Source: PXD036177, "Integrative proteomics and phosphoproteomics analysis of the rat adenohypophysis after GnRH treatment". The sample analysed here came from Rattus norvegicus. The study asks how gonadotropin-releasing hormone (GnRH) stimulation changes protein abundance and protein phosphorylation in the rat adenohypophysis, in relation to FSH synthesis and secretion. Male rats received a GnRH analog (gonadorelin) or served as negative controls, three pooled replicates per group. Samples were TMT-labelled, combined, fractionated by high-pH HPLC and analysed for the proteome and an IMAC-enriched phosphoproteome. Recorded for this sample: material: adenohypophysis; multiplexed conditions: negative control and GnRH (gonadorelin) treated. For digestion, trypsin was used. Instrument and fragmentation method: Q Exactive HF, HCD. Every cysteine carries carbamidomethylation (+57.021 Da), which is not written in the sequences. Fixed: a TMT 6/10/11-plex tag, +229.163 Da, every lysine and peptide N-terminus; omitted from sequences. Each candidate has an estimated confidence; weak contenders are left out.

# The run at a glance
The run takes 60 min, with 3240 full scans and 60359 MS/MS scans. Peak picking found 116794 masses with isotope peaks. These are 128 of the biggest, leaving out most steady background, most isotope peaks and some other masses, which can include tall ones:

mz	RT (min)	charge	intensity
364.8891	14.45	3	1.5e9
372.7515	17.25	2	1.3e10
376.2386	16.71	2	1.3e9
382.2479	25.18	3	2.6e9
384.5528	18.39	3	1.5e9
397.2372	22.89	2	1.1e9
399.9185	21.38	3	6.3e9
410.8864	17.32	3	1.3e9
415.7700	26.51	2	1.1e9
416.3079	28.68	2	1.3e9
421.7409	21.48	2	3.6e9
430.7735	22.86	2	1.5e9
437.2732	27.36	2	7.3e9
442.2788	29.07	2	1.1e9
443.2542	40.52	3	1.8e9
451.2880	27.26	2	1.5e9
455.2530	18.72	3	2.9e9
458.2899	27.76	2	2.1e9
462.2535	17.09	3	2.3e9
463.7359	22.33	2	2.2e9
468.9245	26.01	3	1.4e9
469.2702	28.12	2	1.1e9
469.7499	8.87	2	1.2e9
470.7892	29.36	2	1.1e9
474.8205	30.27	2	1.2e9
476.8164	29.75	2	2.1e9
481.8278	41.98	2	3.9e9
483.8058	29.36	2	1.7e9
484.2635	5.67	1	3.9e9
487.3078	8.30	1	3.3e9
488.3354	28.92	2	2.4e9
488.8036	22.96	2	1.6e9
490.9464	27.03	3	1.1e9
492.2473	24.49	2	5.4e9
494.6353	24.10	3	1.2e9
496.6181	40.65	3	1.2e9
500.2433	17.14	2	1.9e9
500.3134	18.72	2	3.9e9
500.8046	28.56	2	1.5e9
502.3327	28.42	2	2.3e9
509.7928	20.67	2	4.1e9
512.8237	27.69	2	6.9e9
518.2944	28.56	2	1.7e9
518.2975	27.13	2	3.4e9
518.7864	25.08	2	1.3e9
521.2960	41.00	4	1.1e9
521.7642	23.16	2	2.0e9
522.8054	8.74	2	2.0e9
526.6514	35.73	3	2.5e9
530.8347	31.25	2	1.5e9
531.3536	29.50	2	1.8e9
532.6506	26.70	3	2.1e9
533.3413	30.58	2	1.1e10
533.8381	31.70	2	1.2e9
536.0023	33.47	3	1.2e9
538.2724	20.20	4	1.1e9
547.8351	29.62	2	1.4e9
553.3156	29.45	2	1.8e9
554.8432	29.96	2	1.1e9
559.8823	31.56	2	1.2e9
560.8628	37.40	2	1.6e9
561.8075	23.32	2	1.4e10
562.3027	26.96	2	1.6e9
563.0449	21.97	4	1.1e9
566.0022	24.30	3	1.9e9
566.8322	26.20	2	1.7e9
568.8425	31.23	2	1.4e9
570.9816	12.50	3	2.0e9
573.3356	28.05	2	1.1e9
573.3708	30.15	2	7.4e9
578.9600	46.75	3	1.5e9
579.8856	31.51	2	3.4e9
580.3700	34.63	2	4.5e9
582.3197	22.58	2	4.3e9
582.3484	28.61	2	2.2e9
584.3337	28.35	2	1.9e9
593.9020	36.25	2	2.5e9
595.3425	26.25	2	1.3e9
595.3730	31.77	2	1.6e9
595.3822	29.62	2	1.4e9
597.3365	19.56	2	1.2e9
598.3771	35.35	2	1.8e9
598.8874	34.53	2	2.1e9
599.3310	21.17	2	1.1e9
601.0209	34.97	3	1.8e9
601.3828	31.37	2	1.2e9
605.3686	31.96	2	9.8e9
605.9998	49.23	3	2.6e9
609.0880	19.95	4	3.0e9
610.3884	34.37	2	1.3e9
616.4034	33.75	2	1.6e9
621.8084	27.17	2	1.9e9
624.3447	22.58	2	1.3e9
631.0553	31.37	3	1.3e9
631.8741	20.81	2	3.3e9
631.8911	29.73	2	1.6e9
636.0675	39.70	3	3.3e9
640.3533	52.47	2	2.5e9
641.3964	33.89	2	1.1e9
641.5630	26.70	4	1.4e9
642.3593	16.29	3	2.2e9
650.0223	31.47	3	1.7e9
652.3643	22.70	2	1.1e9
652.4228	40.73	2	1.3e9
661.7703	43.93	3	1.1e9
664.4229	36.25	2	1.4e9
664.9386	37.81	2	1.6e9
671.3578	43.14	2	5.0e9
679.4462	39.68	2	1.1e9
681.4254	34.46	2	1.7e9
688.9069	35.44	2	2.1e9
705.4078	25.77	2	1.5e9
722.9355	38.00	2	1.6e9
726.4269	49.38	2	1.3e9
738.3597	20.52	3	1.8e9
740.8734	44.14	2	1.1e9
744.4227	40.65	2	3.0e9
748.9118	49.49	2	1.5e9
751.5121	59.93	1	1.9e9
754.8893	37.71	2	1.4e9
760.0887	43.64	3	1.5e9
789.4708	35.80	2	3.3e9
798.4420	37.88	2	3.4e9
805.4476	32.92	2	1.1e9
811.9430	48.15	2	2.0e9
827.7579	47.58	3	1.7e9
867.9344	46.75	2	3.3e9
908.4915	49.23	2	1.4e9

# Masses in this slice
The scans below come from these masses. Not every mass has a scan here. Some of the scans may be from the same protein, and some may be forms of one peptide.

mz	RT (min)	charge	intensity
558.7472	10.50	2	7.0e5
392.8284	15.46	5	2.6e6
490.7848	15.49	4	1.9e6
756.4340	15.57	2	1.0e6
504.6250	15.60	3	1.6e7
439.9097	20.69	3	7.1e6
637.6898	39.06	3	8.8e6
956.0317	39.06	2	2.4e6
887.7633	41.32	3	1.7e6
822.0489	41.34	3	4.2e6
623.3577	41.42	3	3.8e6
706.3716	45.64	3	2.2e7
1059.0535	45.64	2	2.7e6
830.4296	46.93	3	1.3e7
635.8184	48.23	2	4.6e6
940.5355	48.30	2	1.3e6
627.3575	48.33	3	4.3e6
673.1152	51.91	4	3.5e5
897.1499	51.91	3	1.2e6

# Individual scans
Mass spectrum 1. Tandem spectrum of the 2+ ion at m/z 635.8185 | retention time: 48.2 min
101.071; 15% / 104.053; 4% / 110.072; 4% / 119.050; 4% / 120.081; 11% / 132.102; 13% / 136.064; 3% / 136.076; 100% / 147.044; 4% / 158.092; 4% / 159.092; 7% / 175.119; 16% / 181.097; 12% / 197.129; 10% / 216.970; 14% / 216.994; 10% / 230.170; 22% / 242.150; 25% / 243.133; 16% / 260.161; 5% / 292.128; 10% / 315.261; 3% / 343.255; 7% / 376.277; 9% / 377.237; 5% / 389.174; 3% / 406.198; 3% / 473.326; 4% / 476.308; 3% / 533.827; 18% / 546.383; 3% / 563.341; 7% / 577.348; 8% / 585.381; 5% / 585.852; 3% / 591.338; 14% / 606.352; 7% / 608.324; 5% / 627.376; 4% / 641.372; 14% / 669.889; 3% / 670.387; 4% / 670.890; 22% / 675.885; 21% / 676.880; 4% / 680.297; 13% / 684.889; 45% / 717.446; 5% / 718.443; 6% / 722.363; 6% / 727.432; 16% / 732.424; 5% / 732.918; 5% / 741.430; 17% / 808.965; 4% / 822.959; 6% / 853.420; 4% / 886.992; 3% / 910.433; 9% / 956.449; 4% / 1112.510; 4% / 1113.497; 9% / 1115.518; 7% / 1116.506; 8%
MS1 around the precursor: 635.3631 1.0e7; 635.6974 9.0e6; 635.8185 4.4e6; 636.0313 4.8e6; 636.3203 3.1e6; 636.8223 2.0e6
Sequence: FVDMMGWR (0.99)
From: Laminin subunit alpha 3 (Lama3, A0A1B0GWM3)
Fragment assignments:
104.053  imm(M)
120.081  imm(F)
158.092  y1-NH3
159.092  imm(W)
175.119  y1
230.170  intact tag
377.237  b1
476.308  b2
563.341  a3
591.338  b3
680.297  y5
722.363  b4
853.420  b5
910.433  b6

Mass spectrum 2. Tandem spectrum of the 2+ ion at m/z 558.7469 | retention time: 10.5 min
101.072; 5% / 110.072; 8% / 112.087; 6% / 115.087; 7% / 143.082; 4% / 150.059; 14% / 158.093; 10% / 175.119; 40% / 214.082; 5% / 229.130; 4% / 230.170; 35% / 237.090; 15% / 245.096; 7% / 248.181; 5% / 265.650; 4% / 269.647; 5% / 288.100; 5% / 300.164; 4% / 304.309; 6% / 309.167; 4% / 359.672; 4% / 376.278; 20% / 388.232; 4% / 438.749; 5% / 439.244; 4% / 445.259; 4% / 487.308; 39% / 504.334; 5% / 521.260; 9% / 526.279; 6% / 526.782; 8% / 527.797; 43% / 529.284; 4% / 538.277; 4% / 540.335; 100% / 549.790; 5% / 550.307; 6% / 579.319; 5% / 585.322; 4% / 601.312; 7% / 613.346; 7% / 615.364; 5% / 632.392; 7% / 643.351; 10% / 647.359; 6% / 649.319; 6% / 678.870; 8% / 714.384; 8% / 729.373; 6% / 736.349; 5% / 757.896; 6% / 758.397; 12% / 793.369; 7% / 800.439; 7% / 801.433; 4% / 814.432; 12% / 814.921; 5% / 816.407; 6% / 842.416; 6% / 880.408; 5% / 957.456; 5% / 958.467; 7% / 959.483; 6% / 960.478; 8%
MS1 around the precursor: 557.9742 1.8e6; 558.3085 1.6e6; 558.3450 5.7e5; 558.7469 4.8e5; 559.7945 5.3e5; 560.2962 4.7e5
Sequence: GSM[+15.9949]QSGSSM (0.75)
From: Synaptotagmin-like protein 4 (Sytl4, Q8VHQ7), if the peptide is right
Fragment assignments:
101.072  imm(Q)
150.059  y1
230.170  intact tag
237.090  y2
521.260  b3
585.322  b4-CH4SO
649.319  b4
729.373  b6-CH4SO
736.349  b5
793.369  b6
816.407  b7-CH4SO
880.408  b7

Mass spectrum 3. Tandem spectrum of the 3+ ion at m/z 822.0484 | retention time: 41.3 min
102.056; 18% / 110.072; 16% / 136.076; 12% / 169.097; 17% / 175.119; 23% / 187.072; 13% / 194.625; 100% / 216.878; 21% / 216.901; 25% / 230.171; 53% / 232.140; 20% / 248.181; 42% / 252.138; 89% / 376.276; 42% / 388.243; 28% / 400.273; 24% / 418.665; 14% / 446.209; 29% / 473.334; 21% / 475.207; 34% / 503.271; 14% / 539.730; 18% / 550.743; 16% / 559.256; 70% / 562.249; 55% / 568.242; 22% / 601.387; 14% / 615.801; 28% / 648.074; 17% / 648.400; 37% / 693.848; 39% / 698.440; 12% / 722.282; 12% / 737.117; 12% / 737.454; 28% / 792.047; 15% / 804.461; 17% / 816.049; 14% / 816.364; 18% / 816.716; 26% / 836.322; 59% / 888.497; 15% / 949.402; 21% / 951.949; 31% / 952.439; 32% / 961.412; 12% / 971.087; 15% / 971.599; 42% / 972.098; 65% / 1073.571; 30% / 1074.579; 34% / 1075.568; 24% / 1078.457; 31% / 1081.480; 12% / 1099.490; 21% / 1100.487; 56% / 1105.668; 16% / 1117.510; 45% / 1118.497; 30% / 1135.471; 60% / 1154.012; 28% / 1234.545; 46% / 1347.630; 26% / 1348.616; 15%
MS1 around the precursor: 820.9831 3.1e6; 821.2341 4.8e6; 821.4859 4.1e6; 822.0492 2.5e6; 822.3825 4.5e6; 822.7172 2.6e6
Sequence: GCDCNLEGVLPEICDDRGR (0.99)
From: Laminin subunit alpha 3 (Lama3, A0A1B0GWM3)
Fragment assignments:
102.056  imm(E)
175.119  y1
187.072  int(EG)
194.625  y3^2+
230.171  intact tag
232.140  y2
252.138  y4^2+
388.243  y3
446.209  y7^2+
503.271  y4
550.743  y9-NH3^2+
559.256  y9^2+
562.249  b3
615.801  y10^2+
693.848  y12^2+
722.282  b4
816.049  prec-H2O^3+
816.364  prec-NH3^3+
836.322  b5
949.402  b6
951.949  y16^2+
1078.457  b7
1099.490  y9-H2O
1100.487  y9-NH3
1117.510  y9
1135.471  b8
1234.545  b9
1347.630  b10

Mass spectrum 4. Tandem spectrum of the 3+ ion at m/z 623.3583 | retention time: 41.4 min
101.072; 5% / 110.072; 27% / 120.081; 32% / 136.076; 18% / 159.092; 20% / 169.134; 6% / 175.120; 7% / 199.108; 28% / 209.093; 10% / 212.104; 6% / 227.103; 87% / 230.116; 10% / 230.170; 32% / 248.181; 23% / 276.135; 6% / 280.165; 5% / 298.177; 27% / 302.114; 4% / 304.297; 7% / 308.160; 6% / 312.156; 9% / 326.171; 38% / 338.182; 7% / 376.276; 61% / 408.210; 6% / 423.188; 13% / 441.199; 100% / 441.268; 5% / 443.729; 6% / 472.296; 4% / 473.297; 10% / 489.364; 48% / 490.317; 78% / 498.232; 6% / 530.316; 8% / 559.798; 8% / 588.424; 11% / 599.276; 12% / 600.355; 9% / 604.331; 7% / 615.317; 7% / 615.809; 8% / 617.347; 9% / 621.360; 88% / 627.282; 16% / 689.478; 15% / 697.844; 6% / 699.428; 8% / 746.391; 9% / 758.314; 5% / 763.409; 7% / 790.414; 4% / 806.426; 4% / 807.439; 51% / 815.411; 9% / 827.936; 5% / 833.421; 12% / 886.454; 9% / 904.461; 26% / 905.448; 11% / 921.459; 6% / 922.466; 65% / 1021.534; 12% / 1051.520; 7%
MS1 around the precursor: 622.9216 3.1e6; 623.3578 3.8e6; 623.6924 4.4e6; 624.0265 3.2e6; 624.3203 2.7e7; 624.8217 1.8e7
Sequence: AASASESAFQTVIK (0.99)
From: Laminin subunit alpha 3 (Lama3, A0A1B0GWM3)
Fragment assignments:
101.072  imm(Q)
120.081  imm(F)
212.104  int(ASA-H2O)
230.116  int(ASA)
230.170  intact tag
376.276  y1
441.268  b3-H2O
489.364  y2
530.316  b4
588.424  y3
617.347  b5
689.478  y4
746.391  b6
815.411  b7-H2O
833.421  b7
886.454  b8-H2O
904.461  b8
1051.520  b9

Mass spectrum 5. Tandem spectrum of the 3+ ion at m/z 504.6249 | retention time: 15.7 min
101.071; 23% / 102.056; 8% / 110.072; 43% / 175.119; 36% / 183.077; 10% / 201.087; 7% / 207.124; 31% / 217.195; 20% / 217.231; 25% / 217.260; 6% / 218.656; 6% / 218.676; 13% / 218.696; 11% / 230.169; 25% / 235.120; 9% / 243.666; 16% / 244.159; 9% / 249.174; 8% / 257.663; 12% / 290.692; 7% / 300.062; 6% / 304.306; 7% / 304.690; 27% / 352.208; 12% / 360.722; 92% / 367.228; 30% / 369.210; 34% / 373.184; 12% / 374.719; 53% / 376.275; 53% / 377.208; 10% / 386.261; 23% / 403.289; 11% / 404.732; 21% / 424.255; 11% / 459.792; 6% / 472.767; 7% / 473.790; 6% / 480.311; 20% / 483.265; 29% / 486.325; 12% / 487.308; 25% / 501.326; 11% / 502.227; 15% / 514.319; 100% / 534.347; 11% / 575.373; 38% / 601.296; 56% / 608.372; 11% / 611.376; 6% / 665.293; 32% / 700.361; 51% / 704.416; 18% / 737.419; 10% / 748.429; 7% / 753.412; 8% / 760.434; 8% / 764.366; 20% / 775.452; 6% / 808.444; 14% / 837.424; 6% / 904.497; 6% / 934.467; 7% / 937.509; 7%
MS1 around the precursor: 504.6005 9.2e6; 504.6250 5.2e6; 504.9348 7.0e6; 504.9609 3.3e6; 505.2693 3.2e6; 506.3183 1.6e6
Sequence: HLQEAEAQK (0.99)
From: Laminin subunit alpha 3 (Lama3, A0A1B0GWM3)
Fragment assignments:
101.071  imm(Q)
102.056  imm(E)
110.072  imm(H)
230.169  intact tag
244.159  y2-NH3^2+
304.690  b3^2+
367.228  b1
369.210  b4^2+
376.275  y1
404.732  b5^2+
480.311  b2
486.325  y2-H2O
487.308  y2-NH3
575.373  y3
608.372  b3
704.416  y4
737.419  b4
775.452  y5
808.444  b5
904.497  y6
937.509  b6

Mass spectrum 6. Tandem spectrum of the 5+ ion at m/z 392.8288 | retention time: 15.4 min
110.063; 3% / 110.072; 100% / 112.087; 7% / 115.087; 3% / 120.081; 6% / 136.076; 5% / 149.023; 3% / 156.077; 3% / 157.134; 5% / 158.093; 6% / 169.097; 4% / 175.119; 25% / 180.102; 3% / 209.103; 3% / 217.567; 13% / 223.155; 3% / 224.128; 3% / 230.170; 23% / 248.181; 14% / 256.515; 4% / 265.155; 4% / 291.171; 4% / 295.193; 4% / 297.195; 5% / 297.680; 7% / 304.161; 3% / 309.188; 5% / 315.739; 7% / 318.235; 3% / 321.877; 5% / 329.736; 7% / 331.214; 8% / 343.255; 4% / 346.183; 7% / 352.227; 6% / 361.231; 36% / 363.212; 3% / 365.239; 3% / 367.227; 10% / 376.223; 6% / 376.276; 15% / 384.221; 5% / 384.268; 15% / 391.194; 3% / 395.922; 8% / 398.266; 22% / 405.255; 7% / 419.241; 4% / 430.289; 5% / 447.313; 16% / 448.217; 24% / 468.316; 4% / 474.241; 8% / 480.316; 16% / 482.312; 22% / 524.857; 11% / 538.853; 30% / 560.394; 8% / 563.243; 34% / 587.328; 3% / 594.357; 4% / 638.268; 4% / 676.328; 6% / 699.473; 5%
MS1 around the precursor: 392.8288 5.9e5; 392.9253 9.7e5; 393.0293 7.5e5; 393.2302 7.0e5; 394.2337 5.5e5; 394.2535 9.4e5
Sequence: KAHPAIHAIDGSER (0.99)
From: Laminin subunit alpha 3 (Lama3, A0A1B0GWM3)
Fragment assignments:
110.072  imm(H)
112.087  imm(R-NH3)
158.093  y1-NH3
169.097  int(PA)
175.119  y1
209.103  int(AH)
230.170  intact tag
304.161  y2
321.877  b5^3+
329.736  b2^2+
391.194  y3
398.266  b3^2+
405.255  b7^3+
419.241  int(HPAI)
448.217  y4
482.312  b5^2+
538.853  b6^2+
563.243  y5
676.328  y6

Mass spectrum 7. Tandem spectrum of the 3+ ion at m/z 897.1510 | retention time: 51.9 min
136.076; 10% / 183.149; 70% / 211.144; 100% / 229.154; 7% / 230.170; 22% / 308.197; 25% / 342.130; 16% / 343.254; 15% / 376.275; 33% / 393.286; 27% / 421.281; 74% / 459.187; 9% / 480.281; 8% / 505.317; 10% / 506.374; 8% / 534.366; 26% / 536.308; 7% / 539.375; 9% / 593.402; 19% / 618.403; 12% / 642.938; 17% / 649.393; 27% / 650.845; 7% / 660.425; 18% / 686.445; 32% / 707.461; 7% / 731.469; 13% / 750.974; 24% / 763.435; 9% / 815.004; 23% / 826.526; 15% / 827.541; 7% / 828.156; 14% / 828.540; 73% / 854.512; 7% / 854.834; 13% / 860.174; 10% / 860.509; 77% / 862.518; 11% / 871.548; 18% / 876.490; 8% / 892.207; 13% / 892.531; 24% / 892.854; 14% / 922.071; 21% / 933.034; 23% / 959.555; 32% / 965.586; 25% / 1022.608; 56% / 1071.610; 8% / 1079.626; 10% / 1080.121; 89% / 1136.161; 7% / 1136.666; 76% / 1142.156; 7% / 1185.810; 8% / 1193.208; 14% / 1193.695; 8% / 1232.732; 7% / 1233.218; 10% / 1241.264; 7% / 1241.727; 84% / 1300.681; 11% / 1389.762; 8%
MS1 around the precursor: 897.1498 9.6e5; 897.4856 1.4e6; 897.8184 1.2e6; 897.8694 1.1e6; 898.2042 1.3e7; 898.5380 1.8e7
Sequence: IPVFPDYTLNPEDPMAGNIK (0.90)
From: Laminin subunit alpha 3 (Lama3, A0A1B0GWM3)
Fragment assignments:
136.076  imm(Y)
230.170  intact tag
343.254  b1
376.275  y1
480.281  y7^2+
539.375  b3
650.845  y10^2+
660.425  y4
686.445  b4
731.469  y5
959.555  y7
1300.681  y10
1389.762  b10

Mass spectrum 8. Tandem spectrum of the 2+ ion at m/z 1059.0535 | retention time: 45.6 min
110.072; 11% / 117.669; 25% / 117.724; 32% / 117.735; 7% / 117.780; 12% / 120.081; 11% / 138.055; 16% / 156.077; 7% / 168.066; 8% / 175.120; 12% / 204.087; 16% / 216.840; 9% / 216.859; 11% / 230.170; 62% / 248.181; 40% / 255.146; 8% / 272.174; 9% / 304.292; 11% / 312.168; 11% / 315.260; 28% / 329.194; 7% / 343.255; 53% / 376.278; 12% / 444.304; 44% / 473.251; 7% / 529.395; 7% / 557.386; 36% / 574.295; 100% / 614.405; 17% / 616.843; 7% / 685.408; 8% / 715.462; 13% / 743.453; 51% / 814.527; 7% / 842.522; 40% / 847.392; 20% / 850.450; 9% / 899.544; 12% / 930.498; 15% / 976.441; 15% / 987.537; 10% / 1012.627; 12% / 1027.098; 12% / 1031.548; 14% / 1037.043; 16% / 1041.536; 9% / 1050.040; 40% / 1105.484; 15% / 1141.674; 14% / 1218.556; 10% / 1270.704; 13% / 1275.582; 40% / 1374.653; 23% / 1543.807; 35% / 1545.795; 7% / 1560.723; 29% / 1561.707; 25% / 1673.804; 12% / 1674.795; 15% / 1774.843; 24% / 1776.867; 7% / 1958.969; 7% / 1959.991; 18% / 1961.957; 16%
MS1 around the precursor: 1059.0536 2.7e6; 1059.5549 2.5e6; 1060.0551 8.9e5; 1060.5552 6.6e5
Sequence: LTLGEVGLEEASDTGSGPR (0.99)
From: Laminin subunit alpha 3 (Lama3, A0A1B0GWM3)
Fragment assignments:
175.120  y1
230.170  intact tag
255.146  y2-NH3
272.174  y2
312.168  y3-NH3
315.260  a1
329.194  y3
343.255  b1
444.304  b2
473.251  y5
529.395  a3
557.386  b3
574.295  y6
614.405  b4
715.462  a5
743.453  b5
814.527  a6
842.522  b6
847.392  y9
899.544  b7
976.441  y10
1012.627  b8
1050.040  prec-H2O^2+
1105.484  y11
1141.674  b9
1218.556  y12
1270.704  b10
1275.582  y13
1374.653  y14
1543.807  b13
1560.723  y16
1673.804  y17
1674.795  y17 iso1
1774.843  y18

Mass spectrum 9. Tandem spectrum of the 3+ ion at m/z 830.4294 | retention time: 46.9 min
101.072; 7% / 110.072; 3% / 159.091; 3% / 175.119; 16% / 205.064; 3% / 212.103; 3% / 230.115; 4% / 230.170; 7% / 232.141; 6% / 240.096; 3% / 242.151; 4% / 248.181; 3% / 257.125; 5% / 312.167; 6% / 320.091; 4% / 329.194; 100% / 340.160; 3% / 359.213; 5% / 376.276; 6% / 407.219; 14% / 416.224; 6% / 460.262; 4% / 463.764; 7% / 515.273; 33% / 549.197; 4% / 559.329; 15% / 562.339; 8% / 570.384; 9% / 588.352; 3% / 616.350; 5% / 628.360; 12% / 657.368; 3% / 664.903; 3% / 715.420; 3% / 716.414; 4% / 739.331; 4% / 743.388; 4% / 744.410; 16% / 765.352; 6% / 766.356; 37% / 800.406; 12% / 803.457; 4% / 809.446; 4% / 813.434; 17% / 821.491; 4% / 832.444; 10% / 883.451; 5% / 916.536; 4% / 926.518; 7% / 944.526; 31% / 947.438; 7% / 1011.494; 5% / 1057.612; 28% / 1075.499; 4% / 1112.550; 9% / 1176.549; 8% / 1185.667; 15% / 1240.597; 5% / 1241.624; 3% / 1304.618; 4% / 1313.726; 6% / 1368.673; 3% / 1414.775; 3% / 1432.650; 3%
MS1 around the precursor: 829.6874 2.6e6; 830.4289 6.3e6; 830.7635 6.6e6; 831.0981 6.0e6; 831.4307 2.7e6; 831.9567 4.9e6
Sequence: ETVGQSLLQQTQM[+15.9949]GDIWPGR (0.99)
From: Synaptotagmin-like protein 4 (Sytl4, Q8VHQ7)
Fragment assignments:
101.072  imm(Q)
159.091  imm(W)
175.119  y1
205.064  int(M[+15.9949]G)
212.103  int(QT-H2O)
230.115  int(QT)
230.170  intact tag
232.141  y2
242.151  int(LQ)
257.125  int(QQ)
312.167  y3-NH3
320.091  int(M[+15.9949]GD)
329.194  y3
359.213  b1
460.262  b2
515.273  y4
559.329  b3
588.352  a4
616.350  b4
628.360  y5
716.414  a5
743.388  y6
744.410  b5
800.406  y7
813.434  b6-H2O
916.536  a7
926.518  b7-H2O
944.526  b7
947.438  y8
1057.612  b8
1075.499  y9
1112.550  y10-CH4SO
1176.549  y10
1185.667  b9
1304.618  y11
1313.726  b10
1368.673  y12-CH4SO
1414.775  b11

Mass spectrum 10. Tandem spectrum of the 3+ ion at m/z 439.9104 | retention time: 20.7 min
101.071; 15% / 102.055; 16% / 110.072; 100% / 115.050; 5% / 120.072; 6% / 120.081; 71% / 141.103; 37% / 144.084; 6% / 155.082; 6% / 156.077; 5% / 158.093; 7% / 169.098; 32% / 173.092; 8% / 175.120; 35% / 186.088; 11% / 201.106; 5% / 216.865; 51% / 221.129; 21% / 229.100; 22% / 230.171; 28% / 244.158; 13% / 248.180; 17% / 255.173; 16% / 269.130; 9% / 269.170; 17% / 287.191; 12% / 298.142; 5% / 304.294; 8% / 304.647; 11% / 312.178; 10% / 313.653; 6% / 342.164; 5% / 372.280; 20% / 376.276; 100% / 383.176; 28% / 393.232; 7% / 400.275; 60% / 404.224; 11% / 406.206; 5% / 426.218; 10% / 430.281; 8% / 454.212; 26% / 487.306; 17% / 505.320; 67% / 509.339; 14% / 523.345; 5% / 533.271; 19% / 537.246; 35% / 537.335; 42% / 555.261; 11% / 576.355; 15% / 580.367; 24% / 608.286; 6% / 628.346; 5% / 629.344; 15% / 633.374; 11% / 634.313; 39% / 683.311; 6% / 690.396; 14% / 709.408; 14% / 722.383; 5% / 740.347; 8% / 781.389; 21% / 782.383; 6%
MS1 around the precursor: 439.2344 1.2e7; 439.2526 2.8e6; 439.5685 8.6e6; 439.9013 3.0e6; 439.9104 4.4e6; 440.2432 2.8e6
Sequence: GLHFTETQR (0.99)
From: Laminin subunit alpha 3 (Lama3, A0A1B0GWM3)
Fragment assignments:
101.071  imm(Q)
102.055  imm(E)
110.072  imm(H)
120.081  imm(F)
158.093  y1-NH3
175.120  y1
230.171  intact tag
269.170  b3^2+
287.191  b1
372.280  a2
393.232  b5^2+
400.275  b2
404.224  y3
509.339  a3
533.271  y4
537.335  b3
634.313  y5
781.389  y6

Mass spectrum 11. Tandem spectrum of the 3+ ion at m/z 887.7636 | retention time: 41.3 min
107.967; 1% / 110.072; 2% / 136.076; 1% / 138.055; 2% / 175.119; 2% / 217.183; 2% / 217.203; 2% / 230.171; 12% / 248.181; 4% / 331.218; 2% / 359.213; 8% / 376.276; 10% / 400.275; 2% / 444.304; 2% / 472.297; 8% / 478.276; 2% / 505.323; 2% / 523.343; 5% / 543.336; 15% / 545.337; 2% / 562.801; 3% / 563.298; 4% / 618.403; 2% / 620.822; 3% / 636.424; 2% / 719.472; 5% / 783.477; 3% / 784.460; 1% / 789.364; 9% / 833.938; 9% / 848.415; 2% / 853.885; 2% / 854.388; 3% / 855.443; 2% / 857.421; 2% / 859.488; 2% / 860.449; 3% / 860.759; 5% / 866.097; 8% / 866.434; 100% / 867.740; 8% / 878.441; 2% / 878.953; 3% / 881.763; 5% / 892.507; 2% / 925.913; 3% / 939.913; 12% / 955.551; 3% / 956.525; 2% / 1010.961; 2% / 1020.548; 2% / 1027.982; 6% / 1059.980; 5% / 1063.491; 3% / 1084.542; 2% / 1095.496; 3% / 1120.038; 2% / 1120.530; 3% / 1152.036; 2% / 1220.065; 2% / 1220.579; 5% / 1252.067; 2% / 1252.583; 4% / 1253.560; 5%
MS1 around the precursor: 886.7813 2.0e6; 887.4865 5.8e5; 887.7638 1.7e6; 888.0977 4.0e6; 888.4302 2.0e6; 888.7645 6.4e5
Sequence: EIAPGNQNAVCGDEGDM[+15.9949]IFK and a sodium ion in place of a proton (+21.982 Da), position not fixed by the fragments (0.40)
From: Synaptotagmin-like protein 4 (Sytl4, Q8VHQ7), if the peptide is right
Fragment assignments:
230.171  intact tag
331.218  a1
359.213  b1
376.276  y1
444.304  a2
472.297  b2
523.343  y2
543.336  b3
636.424  y3
783.477  y4
866.434  prec-CH4SO^3+
881.763  prec-H2O^3+
925.913  y14^2+
1027.982  y17-CH4SO^2+
1059.980  y17^2+
1063.491  y18-CH4SO^2+
1084.542  y7
1095.496  y18^2+
1120.038  y19-CH4SO^2+
1120.530  y19-CH4SO^2+ iso1
1152.036  y19^2+

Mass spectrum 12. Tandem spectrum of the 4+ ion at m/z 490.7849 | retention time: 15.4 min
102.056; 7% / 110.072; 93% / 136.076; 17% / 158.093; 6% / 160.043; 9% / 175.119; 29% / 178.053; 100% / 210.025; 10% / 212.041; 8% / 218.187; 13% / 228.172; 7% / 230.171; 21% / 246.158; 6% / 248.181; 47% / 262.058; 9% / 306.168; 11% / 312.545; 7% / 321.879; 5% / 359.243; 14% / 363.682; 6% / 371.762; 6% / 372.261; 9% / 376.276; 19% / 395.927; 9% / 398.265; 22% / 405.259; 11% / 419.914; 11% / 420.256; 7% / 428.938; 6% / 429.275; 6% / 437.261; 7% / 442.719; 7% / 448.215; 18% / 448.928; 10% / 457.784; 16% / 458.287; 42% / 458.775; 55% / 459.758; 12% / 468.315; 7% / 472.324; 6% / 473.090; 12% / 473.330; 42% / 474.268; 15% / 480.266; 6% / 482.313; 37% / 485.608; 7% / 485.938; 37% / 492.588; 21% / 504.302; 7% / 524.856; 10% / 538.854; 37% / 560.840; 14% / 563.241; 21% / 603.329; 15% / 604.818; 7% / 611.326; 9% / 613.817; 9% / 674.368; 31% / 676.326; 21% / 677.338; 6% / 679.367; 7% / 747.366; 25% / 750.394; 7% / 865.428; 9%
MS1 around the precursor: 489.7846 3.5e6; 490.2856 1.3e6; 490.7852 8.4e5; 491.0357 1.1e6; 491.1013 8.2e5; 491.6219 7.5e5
Same neutral mass as scan 6, at another charge and at about the same time. Shared peaks include scan 6's b5^2+, b5^3+, b6^2+, b7^3+, y1, y4, y5 and y6.
Sequence: KAHPAIHAIDGSER (0.99)
From: Laminin subunit alpha 3 (Lama3, A0A1B0GWM3)
Fragment assignments:
102.056  imm(E)
110.072  imm(H)
158.093  y1-NH3
175.119  y1
230.171  intact tag
321.879  b5^3+
398.265  b3^2+
405.259  b7^3+
428.938  b8^3+
429.275  b8^3+ iso1
442.719  y8^2+
448.215  y4
482.313  b5^2+
538.854  b6^2+
563.241  y5
676.326  y6
747.366  y7

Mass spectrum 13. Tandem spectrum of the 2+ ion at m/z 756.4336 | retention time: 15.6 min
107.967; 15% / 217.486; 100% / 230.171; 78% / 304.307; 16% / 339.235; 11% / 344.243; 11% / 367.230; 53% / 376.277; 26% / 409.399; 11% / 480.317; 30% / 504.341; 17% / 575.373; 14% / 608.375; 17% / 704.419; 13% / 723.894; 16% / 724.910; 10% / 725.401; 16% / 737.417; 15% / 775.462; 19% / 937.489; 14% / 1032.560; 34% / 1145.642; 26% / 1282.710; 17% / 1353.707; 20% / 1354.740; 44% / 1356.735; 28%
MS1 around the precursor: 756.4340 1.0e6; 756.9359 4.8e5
Same neutral mass as scan 5, in a different charge state and at about the same time. Recurring here: that scan's b2, b3, b4, b6, y1, y3, y4 and y5.
Sequence: HLQEAEAQK (0.99)
From: Laminin subunit alpha 3 (Lama3, A0A1B0GWM3)
Fragment assignments:
230.171  intact tag
339.235  a1
367.230  b1
376.277  y1
480.317  b2
504.341  y2
575.373  y3
608.375  b3
704.419  y4
737.417  b4
775.462  y5
937.489  b6
1032.560  y7
1145.642  y8

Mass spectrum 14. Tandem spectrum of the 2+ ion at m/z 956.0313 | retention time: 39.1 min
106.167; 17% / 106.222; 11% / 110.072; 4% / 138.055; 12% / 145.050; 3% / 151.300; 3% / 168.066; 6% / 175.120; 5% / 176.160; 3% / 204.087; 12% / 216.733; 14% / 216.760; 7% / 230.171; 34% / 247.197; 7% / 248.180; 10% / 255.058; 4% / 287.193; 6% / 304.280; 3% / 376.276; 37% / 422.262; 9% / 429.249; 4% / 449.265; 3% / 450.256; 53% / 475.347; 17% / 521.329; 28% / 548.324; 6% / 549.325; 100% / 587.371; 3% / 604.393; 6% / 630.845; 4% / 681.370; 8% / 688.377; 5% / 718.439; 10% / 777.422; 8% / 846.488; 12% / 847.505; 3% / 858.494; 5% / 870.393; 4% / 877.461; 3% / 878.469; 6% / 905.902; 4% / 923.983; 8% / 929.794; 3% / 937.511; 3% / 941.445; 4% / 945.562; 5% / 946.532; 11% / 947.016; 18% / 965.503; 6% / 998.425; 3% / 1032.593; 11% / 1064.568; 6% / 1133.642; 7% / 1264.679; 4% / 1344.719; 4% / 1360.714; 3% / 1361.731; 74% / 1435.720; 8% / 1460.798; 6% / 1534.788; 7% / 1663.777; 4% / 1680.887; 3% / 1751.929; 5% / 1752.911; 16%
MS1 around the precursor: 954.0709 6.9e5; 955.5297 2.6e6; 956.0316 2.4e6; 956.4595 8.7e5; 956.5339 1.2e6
Sequence: GYVPMTSVQNEVK via the M+1 peak (0.99)
From: Laminin subunit alpha 3 (Lama3, A0A1B0GWM3)
Fragment assignments:
230.171  intact tag
287.193  b1
376.276  y1
422.262  a2
450.256  b2
475.347  y2
521.329  a3
549.325  b3
587.371  y3-NH3
604.393  y3
681.370  y10^2+
718.439  y4
777.422  b5
846.488  y5
878.469  b6
937.511  a7
945.562  y6
946.532  prec-H2O^2+
947.016  prec-NH3^2+
965.503  b7
1032.593  y7
1064.568  b8
1133.642  y8
1264.679  y9
1344.719  y10-NH3
1361.731  y10
1435.720  b11
1460.798  y11
1534.788  b12

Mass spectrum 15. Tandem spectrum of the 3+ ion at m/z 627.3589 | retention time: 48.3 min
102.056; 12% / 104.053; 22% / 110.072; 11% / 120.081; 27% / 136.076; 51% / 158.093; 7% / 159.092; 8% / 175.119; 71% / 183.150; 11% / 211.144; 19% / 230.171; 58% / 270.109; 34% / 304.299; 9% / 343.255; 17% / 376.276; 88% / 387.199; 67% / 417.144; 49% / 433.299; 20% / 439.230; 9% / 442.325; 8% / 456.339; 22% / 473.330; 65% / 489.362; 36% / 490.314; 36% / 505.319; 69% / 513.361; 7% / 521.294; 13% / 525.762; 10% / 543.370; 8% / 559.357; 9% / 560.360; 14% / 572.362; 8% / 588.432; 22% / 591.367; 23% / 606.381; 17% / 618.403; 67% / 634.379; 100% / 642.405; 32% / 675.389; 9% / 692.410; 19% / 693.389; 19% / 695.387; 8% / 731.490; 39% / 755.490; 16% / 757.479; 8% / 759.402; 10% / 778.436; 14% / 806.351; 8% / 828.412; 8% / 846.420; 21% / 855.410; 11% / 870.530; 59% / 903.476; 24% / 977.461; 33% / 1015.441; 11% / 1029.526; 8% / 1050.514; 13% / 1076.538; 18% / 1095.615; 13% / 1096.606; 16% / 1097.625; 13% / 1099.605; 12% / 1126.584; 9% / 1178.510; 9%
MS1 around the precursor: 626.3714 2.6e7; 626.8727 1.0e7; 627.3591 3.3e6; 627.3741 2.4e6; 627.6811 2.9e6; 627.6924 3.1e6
Sequence: SFGLPGDM[+15.9949]VLLEK (0.99)
From: Laminin subunit alpha 3 (Lama3, A0A1B0GWM3)
Fragment assignments:
102.056  imm(E)
104.053  imm(M)
120.081  imm(F)
230.171  intact tag
270.109  int(PGD)
376.276  y1
417.144  int(PGDM[+15.9949])
505.319  y2
521.294  b3
606.381  a4
618.403  y3
634.379  b4
731.490  y4
903.476  b7
1050.514  b8

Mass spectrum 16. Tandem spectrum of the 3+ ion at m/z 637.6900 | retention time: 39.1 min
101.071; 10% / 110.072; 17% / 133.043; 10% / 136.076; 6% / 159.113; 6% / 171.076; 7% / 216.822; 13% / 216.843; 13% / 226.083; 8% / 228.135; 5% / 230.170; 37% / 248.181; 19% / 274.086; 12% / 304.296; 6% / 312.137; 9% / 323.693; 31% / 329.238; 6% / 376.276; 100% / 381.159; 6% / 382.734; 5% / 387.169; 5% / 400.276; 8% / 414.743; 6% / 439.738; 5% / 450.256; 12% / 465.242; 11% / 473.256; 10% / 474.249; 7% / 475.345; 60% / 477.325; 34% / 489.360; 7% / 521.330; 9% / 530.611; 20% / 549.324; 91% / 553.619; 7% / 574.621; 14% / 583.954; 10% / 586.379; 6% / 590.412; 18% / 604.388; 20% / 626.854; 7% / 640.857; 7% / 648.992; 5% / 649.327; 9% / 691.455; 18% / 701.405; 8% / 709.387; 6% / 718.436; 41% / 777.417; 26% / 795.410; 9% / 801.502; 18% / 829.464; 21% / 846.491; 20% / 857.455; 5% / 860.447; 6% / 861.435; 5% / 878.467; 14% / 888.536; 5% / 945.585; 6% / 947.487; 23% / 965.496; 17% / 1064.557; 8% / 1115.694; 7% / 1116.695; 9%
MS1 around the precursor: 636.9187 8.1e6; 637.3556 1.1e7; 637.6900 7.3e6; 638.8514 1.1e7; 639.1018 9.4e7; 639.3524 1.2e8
Sequence: GYVPMTSVQNEVK via the M+1 peak (0.99)
From: Laminin subunit alpha 3 (Lama3, A0A1B0GWM3)
Fragment assignments:
101.071  imm(Q)
136.076  imm(Y)
228.135  int(VQ)
230.170  intact tag
376.276  y1
414.743  y5-H2O^2+
450.256  b2
475.345  y2
521.330  a3
549.324  b3
586.379  y3-H2O
604.388  y3
701.405  y4-NH3
718.436  y4
777.417  b5
829.464  y5-NH3
846.491  y5
860.447  b6-H2O
878.467  b6
947.487  b7-H2O
965.496  b7
1064.557  b8

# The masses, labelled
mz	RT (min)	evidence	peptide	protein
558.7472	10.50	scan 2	GSM[+15.9949]QSGSSM (uncertain)	Sytl4, if the peptide is right
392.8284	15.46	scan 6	KAHPAIHAIDGSER	Lama3
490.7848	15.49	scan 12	KAHPAIHAIDGSER	Lama3
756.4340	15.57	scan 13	HLQEAEAQK	Lama3
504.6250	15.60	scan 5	HLQEAEAQK	Lama3
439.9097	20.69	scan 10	GLHFTETQR	Lama3
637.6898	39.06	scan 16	GYVPMTSVQNEVK via the M+1 peak	Lama3
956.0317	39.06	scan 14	GYVPMTSVQNEVK via the M+1 peak	Lama3
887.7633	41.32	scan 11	EIAPGNQNAVCGDEGDM[+15.9949]IFK and a sodium ion in place of a proton (+21.982 Da), position not fixed by the fragments (only a guess)	Sytl4, if the peptide is right
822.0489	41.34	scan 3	GCDCNLEGVLPEICDDRGR	Lama3
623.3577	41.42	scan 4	AASASESAFQTVIK	Lama3
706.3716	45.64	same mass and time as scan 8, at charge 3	LTLGEVGLEEASDTGSGPR	Lama3
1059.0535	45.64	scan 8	LTLGEVGLEEASDTGSGPR	Lama3
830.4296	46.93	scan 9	ETVGQSLLQQTQM[+15.9949]GDIWPGR	Sytl4
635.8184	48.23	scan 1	FVDMMGWR	Lama3
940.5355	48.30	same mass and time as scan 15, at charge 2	SFGLPGDM[+15.9949]VLLEK	Lama3
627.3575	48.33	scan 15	SFGLPGDM[+15.9949]VLLEK	Lama3
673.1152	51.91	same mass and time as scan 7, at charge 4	IPVFPDYTLNPEDPMAGNIK	Lama3
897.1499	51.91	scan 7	IPVFPDYTLNPEDPMAGNIK	Lama3

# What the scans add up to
- Scans 1, 3, 4, 5, 6, 7, 8, 10, 12, 13, 14, 15 and 16: 10 peptides of Laminin subunit alpha 3 (Lama3, A0A1B0GWM3). These scans cover residues 108-121, 466-504, 756-768, 1474-1481, 1541-1553, 1619-1646, 1987-1995 and 2195-2208 of its 3333 residues.